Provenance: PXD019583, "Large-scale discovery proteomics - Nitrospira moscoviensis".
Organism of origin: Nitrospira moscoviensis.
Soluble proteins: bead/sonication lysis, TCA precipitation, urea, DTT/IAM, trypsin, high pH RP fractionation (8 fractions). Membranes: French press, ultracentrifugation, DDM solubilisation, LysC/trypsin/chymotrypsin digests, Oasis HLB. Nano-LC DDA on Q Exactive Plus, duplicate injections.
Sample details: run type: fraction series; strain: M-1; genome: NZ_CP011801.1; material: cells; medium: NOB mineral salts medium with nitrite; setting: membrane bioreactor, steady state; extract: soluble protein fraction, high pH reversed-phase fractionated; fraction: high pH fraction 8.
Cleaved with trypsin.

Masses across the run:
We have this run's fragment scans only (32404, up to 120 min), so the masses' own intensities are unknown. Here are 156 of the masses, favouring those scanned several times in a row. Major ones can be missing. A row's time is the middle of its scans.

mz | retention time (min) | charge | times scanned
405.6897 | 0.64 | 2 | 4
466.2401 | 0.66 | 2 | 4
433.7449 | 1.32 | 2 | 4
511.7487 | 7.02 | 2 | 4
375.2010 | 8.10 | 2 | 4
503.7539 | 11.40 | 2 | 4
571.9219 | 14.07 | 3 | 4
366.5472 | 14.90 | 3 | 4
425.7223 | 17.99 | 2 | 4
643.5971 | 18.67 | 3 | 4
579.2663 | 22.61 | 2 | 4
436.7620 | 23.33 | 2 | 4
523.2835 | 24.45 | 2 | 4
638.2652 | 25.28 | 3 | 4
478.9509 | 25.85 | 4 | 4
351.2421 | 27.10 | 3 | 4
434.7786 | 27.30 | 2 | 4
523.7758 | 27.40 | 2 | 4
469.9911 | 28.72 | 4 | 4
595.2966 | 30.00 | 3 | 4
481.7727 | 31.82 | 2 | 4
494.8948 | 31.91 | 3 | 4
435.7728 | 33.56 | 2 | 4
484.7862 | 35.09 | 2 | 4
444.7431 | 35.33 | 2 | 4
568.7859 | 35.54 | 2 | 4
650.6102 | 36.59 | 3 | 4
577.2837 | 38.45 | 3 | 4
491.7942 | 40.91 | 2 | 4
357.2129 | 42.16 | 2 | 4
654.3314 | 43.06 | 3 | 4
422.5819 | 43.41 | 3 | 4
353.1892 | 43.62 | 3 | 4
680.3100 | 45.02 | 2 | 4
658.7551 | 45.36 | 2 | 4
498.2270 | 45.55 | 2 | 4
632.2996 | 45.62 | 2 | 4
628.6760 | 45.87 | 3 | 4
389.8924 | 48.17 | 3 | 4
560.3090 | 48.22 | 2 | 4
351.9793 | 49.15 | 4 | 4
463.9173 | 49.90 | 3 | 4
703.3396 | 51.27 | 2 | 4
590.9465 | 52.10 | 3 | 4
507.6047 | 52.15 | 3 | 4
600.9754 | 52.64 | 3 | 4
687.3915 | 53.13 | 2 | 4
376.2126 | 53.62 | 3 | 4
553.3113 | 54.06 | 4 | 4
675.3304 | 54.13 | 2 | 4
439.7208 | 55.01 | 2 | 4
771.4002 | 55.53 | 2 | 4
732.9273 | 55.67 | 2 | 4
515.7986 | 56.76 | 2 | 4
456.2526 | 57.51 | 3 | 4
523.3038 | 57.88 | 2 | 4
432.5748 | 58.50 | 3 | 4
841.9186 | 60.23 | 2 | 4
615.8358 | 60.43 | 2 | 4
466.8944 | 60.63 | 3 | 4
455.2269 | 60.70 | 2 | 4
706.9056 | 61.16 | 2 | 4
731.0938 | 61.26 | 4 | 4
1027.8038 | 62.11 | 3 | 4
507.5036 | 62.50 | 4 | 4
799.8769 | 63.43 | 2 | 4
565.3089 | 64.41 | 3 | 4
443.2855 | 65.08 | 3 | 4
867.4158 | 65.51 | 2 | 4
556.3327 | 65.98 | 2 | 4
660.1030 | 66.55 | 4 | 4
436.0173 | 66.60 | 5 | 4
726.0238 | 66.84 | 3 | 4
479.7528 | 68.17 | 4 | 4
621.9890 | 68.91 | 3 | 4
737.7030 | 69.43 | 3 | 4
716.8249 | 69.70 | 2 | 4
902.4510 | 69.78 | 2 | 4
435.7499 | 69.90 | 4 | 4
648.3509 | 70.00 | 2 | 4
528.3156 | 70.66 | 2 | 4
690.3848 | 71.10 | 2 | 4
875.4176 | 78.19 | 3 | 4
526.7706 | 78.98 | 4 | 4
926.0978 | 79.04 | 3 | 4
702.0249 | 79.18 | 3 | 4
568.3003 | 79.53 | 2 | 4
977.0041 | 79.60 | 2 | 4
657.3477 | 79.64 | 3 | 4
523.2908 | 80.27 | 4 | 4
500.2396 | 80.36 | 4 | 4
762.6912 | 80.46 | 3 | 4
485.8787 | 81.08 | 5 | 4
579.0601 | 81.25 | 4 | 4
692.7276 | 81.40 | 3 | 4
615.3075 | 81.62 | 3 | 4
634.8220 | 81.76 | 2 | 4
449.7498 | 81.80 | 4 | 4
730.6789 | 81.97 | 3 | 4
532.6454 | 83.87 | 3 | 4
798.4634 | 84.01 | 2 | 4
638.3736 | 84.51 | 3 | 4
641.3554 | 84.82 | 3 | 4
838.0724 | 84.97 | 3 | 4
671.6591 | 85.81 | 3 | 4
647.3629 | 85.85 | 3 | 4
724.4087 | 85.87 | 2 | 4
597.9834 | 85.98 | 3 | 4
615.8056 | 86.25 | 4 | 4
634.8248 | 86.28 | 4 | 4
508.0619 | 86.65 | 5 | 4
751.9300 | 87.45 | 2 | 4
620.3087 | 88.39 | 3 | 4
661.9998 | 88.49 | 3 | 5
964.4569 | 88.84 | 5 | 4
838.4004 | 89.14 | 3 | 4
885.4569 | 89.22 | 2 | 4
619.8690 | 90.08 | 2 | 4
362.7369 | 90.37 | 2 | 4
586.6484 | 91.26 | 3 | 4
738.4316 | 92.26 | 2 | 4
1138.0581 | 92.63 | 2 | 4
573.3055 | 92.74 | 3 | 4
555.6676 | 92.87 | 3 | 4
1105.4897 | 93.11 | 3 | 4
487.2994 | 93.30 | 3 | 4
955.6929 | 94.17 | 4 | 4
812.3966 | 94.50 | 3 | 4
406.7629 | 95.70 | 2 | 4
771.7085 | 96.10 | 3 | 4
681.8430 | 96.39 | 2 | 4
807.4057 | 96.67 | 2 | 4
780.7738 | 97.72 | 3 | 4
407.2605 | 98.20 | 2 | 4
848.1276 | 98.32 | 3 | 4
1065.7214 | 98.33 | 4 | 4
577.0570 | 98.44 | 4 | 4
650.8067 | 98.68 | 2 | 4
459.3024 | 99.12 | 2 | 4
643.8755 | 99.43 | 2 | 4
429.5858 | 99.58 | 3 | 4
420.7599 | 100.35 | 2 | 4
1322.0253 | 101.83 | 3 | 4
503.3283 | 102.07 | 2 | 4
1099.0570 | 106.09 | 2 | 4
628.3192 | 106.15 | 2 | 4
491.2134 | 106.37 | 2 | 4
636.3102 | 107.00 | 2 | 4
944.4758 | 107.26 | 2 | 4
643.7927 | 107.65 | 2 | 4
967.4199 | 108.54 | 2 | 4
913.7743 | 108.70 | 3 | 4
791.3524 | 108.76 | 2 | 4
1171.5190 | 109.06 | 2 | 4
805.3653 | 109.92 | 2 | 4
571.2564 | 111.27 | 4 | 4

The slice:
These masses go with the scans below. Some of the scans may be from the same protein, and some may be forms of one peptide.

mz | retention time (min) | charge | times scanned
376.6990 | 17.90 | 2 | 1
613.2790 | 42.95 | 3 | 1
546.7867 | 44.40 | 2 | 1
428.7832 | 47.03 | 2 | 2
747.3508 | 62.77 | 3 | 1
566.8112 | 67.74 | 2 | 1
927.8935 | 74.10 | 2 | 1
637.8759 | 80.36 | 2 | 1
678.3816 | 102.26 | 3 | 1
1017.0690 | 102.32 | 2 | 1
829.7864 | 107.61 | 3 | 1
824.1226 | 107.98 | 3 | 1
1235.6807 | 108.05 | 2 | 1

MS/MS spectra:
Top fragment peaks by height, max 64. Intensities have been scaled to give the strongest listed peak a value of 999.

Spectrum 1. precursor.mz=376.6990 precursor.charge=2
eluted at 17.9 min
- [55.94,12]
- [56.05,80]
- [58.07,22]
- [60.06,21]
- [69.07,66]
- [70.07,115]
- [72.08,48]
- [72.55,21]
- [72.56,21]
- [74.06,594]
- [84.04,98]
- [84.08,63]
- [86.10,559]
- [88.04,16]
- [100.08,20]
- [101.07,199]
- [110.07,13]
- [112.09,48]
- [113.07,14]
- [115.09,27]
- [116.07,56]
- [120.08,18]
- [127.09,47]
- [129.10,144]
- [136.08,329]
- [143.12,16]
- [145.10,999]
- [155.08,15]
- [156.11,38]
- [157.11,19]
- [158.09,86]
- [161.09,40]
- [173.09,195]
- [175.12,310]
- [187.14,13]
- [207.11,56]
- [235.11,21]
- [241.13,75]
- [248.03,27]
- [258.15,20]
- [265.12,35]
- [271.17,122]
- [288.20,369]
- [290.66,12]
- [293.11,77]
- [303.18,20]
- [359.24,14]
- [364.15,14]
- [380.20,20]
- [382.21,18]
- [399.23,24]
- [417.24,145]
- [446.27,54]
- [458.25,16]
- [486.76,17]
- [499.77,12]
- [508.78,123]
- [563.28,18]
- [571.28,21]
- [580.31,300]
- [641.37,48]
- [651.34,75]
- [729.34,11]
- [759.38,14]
Ion assignments: 580.31 (y6+), 290.66 (y6++), 651.34 (y7+ +A), 173.09 (b2+ +TA), 129.10 (y1-H2O+), 271.17 (y3-H2O+), 563.28 (y6-NH3+), 155.08 (b2-H2O+), 74.06 (a1+), 145.10 (a2+), 207.11 (internal YA-CO), 235.11 (internal YA), 84.08 (immonium K-NH3), 136.08 (immonium Y)
Proposed peptides: {"TAAGYAAK": 0.85}
From: Uncharacterized protein (NITMOv2_0635, A0A0K2G7X3)

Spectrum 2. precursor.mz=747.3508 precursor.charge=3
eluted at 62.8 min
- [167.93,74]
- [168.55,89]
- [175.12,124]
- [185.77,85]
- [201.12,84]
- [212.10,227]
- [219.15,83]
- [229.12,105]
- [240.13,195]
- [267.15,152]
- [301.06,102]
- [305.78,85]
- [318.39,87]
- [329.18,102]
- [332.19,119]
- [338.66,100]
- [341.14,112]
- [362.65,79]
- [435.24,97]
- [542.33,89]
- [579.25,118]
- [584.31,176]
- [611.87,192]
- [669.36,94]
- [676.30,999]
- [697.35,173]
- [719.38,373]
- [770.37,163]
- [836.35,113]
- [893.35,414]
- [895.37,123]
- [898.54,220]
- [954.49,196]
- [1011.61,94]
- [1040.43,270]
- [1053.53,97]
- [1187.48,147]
Ion assignments: 332.19 (y3+ +NAK), 579.25 (y5+ +SC[Carbamidomethyl]), 676.30 (y6+ +P), 338.66 (y6++), 893.35 (y8+ +GC[Carbamidomethyl]), 1040.43 (y9+ +F), 229.12 (b2+ +VE), 697.35 (b7+), 954.49 (b10+ +SLG), 201.12 (a2+), 669.36 (a7+), 341.14 (internal PGEG)
Proposed peptides: {"VEKPGEGSLGVFFGC[Carbamidomethyl]PSC[Carbamidomethyl]NAK": 0.99}
From: Light-independent protochlorophyllide reductase subunit B-like C-terminal domain-containing protein (NITMOv2_0340, A0A0K2G743)

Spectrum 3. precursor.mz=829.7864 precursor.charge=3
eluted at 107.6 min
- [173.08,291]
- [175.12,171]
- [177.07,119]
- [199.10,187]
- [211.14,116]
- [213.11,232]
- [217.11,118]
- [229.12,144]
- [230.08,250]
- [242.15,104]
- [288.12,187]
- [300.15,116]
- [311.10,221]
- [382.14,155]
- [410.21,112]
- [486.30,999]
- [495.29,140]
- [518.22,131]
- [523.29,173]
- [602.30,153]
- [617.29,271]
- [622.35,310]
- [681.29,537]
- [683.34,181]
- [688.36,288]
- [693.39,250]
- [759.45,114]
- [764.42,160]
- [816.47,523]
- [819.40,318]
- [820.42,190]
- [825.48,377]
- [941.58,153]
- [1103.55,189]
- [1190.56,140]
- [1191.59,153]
Ion assignments: 759.45 (y7+), 816.47 (y8+ +G), 311.10 (b2+ +YM[Oxidation]), 382.14 (b3+ +A), 681.29 (b6+ +EAV), 518.22 (b5-CH4SO+), 617.29 (b6-CH4SO+)
Proposed peptides: {"YM[Oxidation]AEAVPPGTGLVAALLGLTADIVK as its M+1 isotope": 0.60}
From: Malonyl CoA-acyl carrier protein transacylase (fabD, A0A0K2G8B4), if the peptide is right

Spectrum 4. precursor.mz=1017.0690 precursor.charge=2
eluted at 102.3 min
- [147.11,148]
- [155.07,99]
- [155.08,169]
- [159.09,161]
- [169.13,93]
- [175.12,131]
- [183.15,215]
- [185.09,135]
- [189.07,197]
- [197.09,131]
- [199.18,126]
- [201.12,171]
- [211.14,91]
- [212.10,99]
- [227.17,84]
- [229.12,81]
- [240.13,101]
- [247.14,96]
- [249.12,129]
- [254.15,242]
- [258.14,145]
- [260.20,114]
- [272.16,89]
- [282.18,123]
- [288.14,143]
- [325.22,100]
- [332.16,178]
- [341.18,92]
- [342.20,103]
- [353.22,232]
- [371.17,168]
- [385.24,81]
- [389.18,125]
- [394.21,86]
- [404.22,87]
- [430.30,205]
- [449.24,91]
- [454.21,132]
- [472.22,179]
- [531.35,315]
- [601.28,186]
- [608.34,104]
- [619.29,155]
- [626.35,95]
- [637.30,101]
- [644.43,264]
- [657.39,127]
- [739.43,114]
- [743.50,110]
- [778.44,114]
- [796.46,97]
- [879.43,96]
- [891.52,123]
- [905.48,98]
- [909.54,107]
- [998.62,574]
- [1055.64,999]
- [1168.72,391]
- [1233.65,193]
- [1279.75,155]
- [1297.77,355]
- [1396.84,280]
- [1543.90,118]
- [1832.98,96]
Ion assignments: 147.11 (y1+ +K), 260.20 (y2+ +I), 430.30 (y4+ +GL), 531.35 (y5+ +T), 644.43 (y6+ +L), 743.50 (y7+ +V), 998.62 (y10+ +PGT), 1055.64 (y11+ +G), 1168.72 (y12+ +I), 1297.77 (y13+ +E), 1396.84 (y14+ +V), 1543.90 (y15+ +F), 189.07 (b2+ +MG), 288.14 (b3+ +V), 389.18 (b4+ +T), 637.30 (b6+ +TF), 1279.75 (y13-H2O+), 371.17 (b4-H2O+), 472.22 (b5-H2O+), 619.29 (b6-H2O+), 155.08 (internal GP), 199.18 (internal LI-CO), 201.12 (internal VT), 212.10 (internal GPG), 227.17 (internal LI), 229.12 (internal VE), 240.13 (internal GVT-H2O), 247.14 (internal FV), 249.12 (internal TF), 254.15 (internal LTG-H2O), 258.14 (internal GVT), 272.16 (internal LTG), 342.20 (internal VEI), 385.24 (internal LTGL), 449.24 (internal VTTF)
Proposed peptides: {"MGVTTFVEIGPGTVLTGLIK": 0.99}
From: Malonyl CoA-acyl carrier protein transacylase (fabD, A0A0K2G8B4)

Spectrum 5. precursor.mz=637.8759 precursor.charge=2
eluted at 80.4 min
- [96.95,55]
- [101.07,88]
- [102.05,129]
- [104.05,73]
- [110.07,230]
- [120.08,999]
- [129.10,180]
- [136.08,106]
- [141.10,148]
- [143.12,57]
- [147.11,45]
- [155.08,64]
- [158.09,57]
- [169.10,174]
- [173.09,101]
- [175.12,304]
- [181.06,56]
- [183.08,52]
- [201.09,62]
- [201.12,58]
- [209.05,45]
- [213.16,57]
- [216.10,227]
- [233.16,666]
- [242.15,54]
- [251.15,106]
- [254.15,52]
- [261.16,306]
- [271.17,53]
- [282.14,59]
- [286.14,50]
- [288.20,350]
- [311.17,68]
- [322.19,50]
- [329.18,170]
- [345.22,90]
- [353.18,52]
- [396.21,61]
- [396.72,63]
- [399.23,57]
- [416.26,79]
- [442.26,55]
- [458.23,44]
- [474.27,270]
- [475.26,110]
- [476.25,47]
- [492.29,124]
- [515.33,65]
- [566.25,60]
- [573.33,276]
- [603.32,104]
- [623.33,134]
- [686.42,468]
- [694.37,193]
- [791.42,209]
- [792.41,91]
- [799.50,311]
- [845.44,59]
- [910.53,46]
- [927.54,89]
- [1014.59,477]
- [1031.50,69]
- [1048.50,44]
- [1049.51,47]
Ion assignments: 175.12 (y1+ +R), 288.20 (y2+ +I), 474.27 (y4+ +GE), 573.33 (y5+ +V), 686.42 (y6+ +L), 799.50 (y7+ +L), 1014.59 (y9+ +SQ), 261.16 (b2+ +FL), 158.09 (y1-NH3+), 271.17 (y2-NH3+), 910.53 (y8-NH3+), 458.23 (b4-H2O+), 233.16 (a2+), 201.12 (internal LS), 213.16 (internal LV), 216.10 (internal SQ), 242.15 (internal QL), 286.14 (internal VGE), 311.17 (internal LSQ-H2O), 329.18 (internal LSQ), 442.26 (internal LSQL), 101.07 (immonium Q), 102.05 (immonium E), 120.08 (immonium F)
Proposed peptides: {"FLSQLLVGEIR": 0.99}
From: Probable DNA ligase (lig, A0A0K2GHU0)
Likely also present: EAVALHLEGEAPAMFGLR/3 at m/z 637.66, with 201.09 (b2+), 345.22 (y3+), 492.29 (y4+), 623.33 (y5+), 694.37 (y6+), 791.42 (y7+)

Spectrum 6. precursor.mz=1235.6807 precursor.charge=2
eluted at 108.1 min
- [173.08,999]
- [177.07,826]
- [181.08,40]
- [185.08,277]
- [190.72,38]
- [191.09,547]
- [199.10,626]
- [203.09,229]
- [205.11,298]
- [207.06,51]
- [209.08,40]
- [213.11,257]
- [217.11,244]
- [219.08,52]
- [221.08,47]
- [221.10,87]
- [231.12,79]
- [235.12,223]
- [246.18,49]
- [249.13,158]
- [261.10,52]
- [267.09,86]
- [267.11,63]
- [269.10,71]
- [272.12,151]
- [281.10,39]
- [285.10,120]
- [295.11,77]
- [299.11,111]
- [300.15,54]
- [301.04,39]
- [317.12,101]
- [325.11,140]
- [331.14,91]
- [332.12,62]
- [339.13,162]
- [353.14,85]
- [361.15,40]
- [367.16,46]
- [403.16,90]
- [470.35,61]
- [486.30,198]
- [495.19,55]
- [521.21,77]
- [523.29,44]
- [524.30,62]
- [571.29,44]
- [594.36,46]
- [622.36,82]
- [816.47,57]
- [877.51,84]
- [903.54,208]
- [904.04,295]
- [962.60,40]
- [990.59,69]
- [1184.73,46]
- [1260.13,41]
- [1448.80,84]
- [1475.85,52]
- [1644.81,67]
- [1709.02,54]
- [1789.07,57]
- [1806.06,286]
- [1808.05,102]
Ion assignments: 246.18 (y2+ +VK), 816.47 (y8+), 1184.73 (y12+), 1709.02 (y18+), 1806.06 (y19+ +P), 903.54 (y19++), 295.11 (b2+ +YM), 495.19 (b4+ +AE), 267.11 (a2+), 904.04 (y19++ M+1)
Proposed peptides: {"YMAEAVPPGTGLVAALLGLTADIVK": 0.90}
From: Malonyl CoA-acyl carrier protein transacylase (fabD, A0A0K2G8B4)

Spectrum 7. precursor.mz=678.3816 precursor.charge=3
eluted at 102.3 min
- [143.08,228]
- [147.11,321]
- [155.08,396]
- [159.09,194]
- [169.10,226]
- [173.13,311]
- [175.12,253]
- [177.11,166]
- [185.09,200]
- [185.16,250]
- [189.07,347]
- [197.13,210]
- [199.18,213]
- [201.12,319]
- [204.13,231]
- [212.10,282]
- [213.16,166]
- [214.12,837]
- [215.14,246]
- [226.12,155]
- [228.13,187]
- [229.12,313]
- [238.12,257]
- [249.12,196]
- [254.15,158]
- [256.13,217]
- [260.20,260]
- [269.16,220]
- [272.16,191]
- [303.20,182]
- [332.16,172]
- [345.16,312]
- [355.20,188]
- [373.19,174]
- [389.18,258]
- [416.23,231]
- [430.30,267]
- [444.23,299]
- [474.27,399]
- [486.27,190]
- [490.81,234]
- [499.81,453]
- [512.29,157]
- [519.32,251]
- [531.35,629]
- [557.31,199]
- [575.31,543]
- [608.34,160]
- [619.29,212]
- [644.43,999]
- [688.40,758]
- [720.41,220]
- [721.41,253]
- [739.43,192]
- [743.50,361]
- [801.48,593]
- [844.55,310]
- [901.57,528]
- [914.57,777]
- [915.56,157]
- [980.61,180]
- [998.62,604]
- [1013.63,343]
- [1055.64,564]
The same neutral mass as scan 4, in a different charge state and at about the same time. Shared peaks include scan 4's y1+, y2+, y4+, y5+, y6+, y7+, y10+ and y11+.
Ion assignments: 147.11 (y1+ +K), 260.20 (y2+ +I), 430.30 (y4+ +GL), 531.35 (y5+ +T), 644.43 (y6+ +L), 743.50 (y7+ +V), 844.55 (y8+ +T), 901.57 (y9+ +G), 998.62 (y10+ +P), 499.81 (y10++), 1055.64 (y11+ +G), 189.07 (b2+ +MG), 389.18 (b4+ +VT), 980.61 (y10-H2O+), 490.81 (y10-H2O++), 519.32 (y11-H2O++), 619.29 (b6-H2O+), 212.10 (internal GPG), 238.12 (internal PGT-H2O), 254.15 (internal LTG-H2O), 256.13 (internal PGT), 272.16 (internal LTG), 355.20 (internal PGTV)
Proposed peptides: {"MGVTTFVEIGPGTVLTGLIK": 0.99}
From: Malonyl CoA-acyl carrier protein transacylase (fabD, A0A0K2G8B4)

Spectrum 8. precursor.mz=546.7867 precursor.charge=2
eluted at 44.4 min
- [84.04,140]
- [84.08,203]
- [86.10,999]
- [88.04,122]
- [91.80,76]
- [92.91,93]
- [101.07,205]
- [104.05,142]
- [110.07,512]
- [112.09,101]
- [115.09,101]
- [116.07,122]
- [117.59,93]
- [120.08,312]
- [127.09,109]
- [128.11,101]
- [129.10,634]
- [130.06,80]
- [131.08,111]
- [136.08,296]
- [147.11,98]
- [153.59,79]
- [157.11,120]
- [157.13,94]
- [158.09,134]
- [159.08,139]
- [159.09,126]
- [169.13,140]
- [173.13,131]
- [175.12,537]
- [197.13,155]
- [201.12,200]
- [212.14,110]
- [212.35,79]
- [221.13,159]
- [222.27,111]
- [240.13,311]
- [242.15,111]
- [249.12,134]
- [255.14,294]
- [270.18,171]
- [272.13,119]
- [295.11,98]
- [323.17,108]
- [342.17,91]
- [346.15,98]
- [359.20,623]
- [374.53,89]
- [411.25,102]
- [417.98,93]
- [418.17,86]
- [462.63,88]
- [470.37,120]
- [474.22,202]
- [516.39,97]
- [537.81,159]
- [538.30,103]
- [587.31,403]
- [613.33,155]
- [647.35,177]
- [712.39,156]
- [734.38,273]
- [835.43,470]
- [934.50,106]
Ion assignments: 175.12 (y1+ +R), 359.20 (y3+ +SP), 474.22 (y4+ +D), 587.31 (y5+ +L), 835.43 (y7+ +TF), 934.50 (y8+ +V), 159.08 (b2+ +GT), 734.38 (b7+), 157.11 (y1-H2O+), 158.09 (y1-NH3+), 255.14 (y2-NH3+), 342.17 (y3-NH3+), 240.13 (b3-H2O+), 131.08 (a2+), 173.13 (internal TV-CO), 201.12 (internal TV), 221.13 (internal TF-CO), 249.12 (internal TF), 86.10 (immonium L/I), 88.04 (immonium D), 112.09 (immonium R-NH3), 120.08 (immonium F)
Proposed peptides: {"GTVTFLDSPR": 0.99}
From: N-acetyltransferase, GNAT family (NITMOv2_0247, A0A0K2G6T5)

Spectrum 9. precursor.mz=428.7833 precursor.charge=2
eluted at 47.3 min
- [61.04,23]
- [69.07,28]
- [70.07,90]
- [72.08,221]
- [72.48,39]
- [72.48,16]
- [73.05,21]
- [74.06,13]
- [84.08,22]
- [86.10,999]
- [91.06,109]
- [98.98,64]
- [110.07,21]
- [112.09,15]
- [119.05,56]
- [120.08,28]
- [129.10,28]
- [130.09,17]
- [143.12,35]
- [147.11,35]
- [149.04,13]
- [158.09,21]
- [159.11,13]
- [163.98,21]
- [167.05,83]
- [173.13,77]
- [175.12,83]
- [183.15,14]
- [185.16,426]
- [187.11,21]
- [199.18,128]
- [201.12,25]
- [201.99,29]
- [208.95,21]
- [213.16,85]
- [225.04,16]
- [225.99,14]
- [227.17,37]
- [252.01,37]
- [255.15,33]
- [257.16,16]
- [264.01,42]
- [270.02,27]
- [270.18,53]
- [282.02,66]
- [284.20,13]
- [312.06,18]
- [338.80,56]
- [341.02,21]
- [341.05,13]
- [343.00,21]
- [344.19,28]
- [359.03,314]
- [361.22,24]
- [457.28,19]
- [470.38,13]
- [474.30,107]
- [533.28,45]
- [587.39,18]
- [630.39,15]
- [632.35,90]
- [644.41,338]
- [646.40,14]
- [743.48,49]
Ion assignments: 175.12 (y1+ +R), 361.22 (y3+ +SV), 474.30 (y4+ +L), 587.39 (y5+ +I), 644.41 (y6+ +G), 743.48 (y7+ +V), 213.16 (b2+ +IV), 270.18 (b3+ +G), 158.09 (y1-NH3+), 257.16 (y2-NH3+), 344.19 (y3-NH3+), 457.28 (y4-NH3+), 185.16 (a2+), 159.11 (internal SV-CO), 173.13 (internal LS-CO), 187.11 (internal SV), 199.18 (internal IL-CO), 201.12 (internal LS), 227.17 (internal IL), 284.20 (internal GIL), 72.08 (immonium V), 86.10 (immonium L/I), 112.09 (immonium R-NH3)
Proposed peptides: {"IVGILSVR": 0.99}
From: CBS domain-containing protein (NITMOv2_2121, A0A0K2GC63)

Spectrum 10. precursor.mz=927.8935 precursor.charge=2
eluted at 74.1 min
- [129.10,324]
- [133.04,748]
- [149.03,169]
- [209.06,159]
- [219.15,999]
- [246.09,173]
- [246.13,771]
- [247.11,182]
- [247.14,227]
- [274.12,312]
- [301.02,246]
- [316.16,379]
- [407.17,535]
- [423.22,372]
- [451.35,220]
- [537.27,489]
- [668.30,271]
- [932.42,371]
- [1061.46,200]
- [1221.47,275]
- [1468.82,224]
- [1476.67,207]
Ion assignments: 423.22 (y3+ +FEK), 537.27 (y4+ +N), 668.30 (y5+ +M), 932.42 (y7+ +TY), 1061.46 (y8+ +E), 1221.47 (y9+ +C[Carbamidomethyl]), 247.14 (b2+ +FV), 407.17 (b3+ +C[Carbamidomethyl]), 129.10 (y1-H2O+), 219.15 (a2+), 246.09 (internal MN), 246.13 (internal C[Carbamidomethyl]L-CO), 274.12 (internal C[Carbamidomethyl]L), 133.04 (immonium C(cam))
Proposed peptides: {"FVC[Carbamidomethyl]LNC[Carbamidomethyl]ETYMNFEK": 0.99}
From: Light-independent protochlorophyllide reductase subunit B-like C-terminal domain-containing protein (NITMOv2_0340, A0A0K2G743)

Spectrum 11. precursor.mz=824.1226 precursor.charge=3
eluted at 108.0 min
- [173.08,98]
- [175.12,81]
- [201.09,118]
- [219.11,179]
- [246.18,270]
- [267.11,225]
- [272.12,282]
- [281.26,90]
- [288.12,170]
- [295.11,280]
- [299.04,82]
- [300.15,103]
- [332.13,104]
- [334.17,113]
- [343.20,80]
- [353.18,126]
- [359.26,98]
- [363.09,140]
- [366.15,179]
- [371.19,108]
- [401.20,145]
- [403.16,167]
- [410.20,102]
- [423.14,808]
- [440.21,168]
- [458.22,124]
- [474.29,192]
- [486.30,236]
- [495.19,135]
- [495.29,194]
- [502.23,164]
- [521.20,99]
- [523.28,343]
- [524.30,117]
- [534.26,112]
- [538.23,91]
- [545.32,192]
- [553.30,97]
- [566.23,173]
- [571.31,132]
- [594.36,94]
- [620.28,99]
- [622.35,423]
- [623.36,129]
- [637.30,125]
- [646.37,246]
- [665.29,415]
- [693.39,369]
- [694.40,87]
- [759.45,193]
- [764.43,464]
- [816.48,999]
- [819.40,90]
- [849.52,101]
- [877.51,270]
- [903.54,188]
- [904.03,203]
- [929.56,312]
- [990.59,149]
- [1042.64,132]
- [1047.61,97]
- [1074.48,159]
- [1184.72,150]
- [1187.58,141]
The same neutral mass as scan 6, at another charge and at about the same time. Shared peaks include that scan's b2+, b4+, y2+, y8+, y12+ and y19++.
Ion assignments: 246.18 (y2+ +VK), 359.26 (y3+ +I), 474.29 (y4+ +D), 545.32 (y5+ +A), 646.37 (y6+ +T), 759.45 (y7+ +L), 816.48 (y8+ +G), 929.56 (y9+ +L), 1042.64 (y10+ +L), 1184.72 (y12+ +AA), 903.54 (y19++), 295.11 (b2+ +YM), 366.15 (b3+ +A), 495.19 (b4+ +E), 566.23 (b5+ +A), 665.29 (b6+ +V), 1074.48 (b11+), 1187.58 (b12+ +L), 267.11 (a2+), 538.23 (a5+), 637.30 (a6+), 272.12 (internal AEA), 288.12 (internal TAD), 300.15 (internal EAV), 332.13 (internal MAE), 343.20 (internal GLTA), 353.18 (internal PPGT), 371.19 (internal AEAV), 401.20 (internal LTAD), 403.16 (internal MAEA), 410.20 (internal PPGTG), 523.28 (internal PPGTGL)
Proposed peptides: {"YMAEAVPPGTGLVAALLGLTADIVK": 0.99}
From: Malonyl CoA-acyl carrier protein transacylase (fabD, A0A0K2G8B4)

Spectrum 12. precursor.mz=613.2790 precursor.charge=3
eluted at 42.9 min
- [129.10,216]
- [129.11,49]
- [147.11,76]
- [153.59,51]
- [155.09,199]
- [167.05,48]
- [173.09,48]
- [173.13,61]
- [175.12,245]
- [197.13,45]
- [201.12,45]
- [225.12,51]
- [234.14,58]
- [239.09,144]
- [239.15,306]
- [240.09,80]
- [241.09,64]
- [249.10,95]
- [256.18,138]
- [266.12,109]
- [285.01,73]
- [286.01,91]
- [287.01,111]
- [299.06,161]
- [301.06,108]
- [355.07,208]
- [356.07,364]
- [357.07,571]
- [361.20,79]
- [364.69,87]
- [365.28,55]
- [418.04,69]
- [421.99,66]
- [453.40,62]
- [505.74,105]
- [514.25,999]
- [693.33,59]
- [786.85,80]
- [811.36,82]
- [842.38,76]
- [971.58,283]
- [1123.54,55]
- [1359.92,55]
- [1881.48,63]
Ion assignments: 175.12 (y1+ +R), 364.69 (y5++), 514.25 (y8++ +PSD), 786.85 (y13++), 266.12 (b2+ +HQ), 505.74 (y8-NH3++), 842.38 (y14-NH3++), 249.10 (b2-NH3+), 361.20 (b3-H2O+)
Proposed peptides: {"HQLEGMDPSDRYFSR": 0.90}
From: Uncharacterized protein (NITMOv2_0635, A0A0K2G7X3)

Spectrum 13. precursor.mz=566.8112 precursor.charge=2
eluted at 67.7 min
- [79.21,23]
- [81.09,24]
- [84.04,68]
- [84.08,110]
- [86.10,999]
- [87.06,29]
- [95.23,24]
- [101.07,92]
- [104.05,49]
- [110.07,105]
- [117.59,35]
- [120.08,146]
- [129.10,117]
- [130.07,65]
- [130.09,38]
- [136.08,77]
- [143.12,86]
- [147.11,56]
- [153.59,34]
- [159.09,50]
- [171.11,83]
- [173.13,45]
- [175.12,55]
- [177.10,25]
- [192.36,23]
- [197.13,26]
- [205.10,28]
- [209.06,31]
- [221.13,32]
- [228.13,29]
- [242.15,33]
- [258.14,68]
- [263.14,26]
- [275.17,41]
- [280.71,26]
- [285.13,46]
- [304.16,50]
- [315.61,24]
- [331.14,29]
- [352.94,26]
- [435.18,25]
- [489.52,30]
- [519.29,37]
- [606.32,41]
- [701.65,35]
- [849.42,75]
Ion assignments: 147.11 (y1+ +K), 275.17 (y2+ +Q), 519.29 (y4+ +MI), 606.32 (y5+ +S), 849.42 (y7+ +GW), 171.11 (b2+ +IG), 129.10 (y1-H2O+), 130.09 (y1-NH3+), 258.14 (y2-NH3+), 143.12 (a2+), 228.13 (internal GIG), 242.15 (internal IQ), 331.14 (internal GWS), 84.04 (immonium Q-NH3), 84.08 (immonium K-NH3), 86.10 (immonium L/I), 101.07 (immonium Q), 104.05 (immonium M), 159.09 (immonium W)
Proposed peptides: {"IGIGWSMIQK": 0.99}
From: Probable DNA ligase (lig, A0A0K2GHU0)

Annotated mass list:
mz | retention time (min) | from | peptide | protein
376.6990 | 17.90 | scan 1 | TAAGYAAK | Uncharacterized protein (A0A0K2G7X3)
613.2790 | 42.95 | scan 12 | HQLEGMDPSDRYFSR | Uncharacterized protein (A0A0K2G7X3)
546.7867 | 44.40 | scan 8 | GTVTFLDSPR | N-acetyltransferase, GNAT family (A0A0K2G6T5)
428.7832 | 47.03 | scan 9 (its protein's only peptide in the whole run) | IVGILSVR | CBS domain-containing protein (A0A0K2GC63) (rests on one peptide)
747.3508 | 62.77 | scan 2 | VEKPGEGSLGVFFGC[Carbamidomethyl]PSC[Carbamidomethyl]NAK | Light-independent protochlorophyllide reductase subunit B-like C-terminal domain-containing protein (A0A0K2G743)
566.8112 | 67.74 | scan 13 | IGIGWSMIQK | lig
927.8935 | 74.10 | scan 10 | FVC[Carbamidomethyl]LNC[Carbamidomethyl]ETYMNFEK | Light-independent protochlorophyllide reductase subunit B-like C-terminal domain-containing protein (A0A0K2G743)
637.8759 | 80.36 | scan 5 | FLSQLLVGEIR | lig
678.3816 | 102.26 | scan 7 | MGVTTFVEIGPGTVLTGLIK | fabD
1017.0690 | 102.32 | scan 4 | MGVTTFVEIGPGTVLTGLIK | fabD
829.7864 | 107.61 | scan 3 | YM[Oxidation]AEAVPPGTGLVAALLGLTADIVK as its M+1 isotope (uncertain) | fabD, if the peptide is right
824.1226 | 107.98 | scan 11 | YMAEAVPPGTGLVAALLGLTADIVK | fabD
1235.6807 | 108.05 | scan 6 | YMAEAVPPGTGLVAALLGLTADIVK | fabD

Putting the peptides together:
- Scans 1 and 12: 2 peptides of Uncharacterized protein (NITMOv2_0635, A0A0K2G7X3). These scans cover residues 17-31 and 38-45 of its 105 residues.
- Scans 2 and 10: 2 peptides of Light-independent protochlorophyllide reductase subunit B-like C-terminal domain-containing protein (NITMOv2_0340, A0A0K2G743). These scans cover residues 3-37 of its 250 residues.
- Scans 4, 6, 7 and 11: 2 peptides of Malonyl CoA-acyl carrier protein transacylase (fabD, A0A0K2G8B4). These scans cover residues 120-144 and 267-286 of its 316 residues. Scan 3 may belong here too.
- Scans 5 and 13: 2 peptides of Probable DNA ligase (lig, A0A0K2GHU0). These scans cover residues 54-63 and 117-127 of its 511 residues.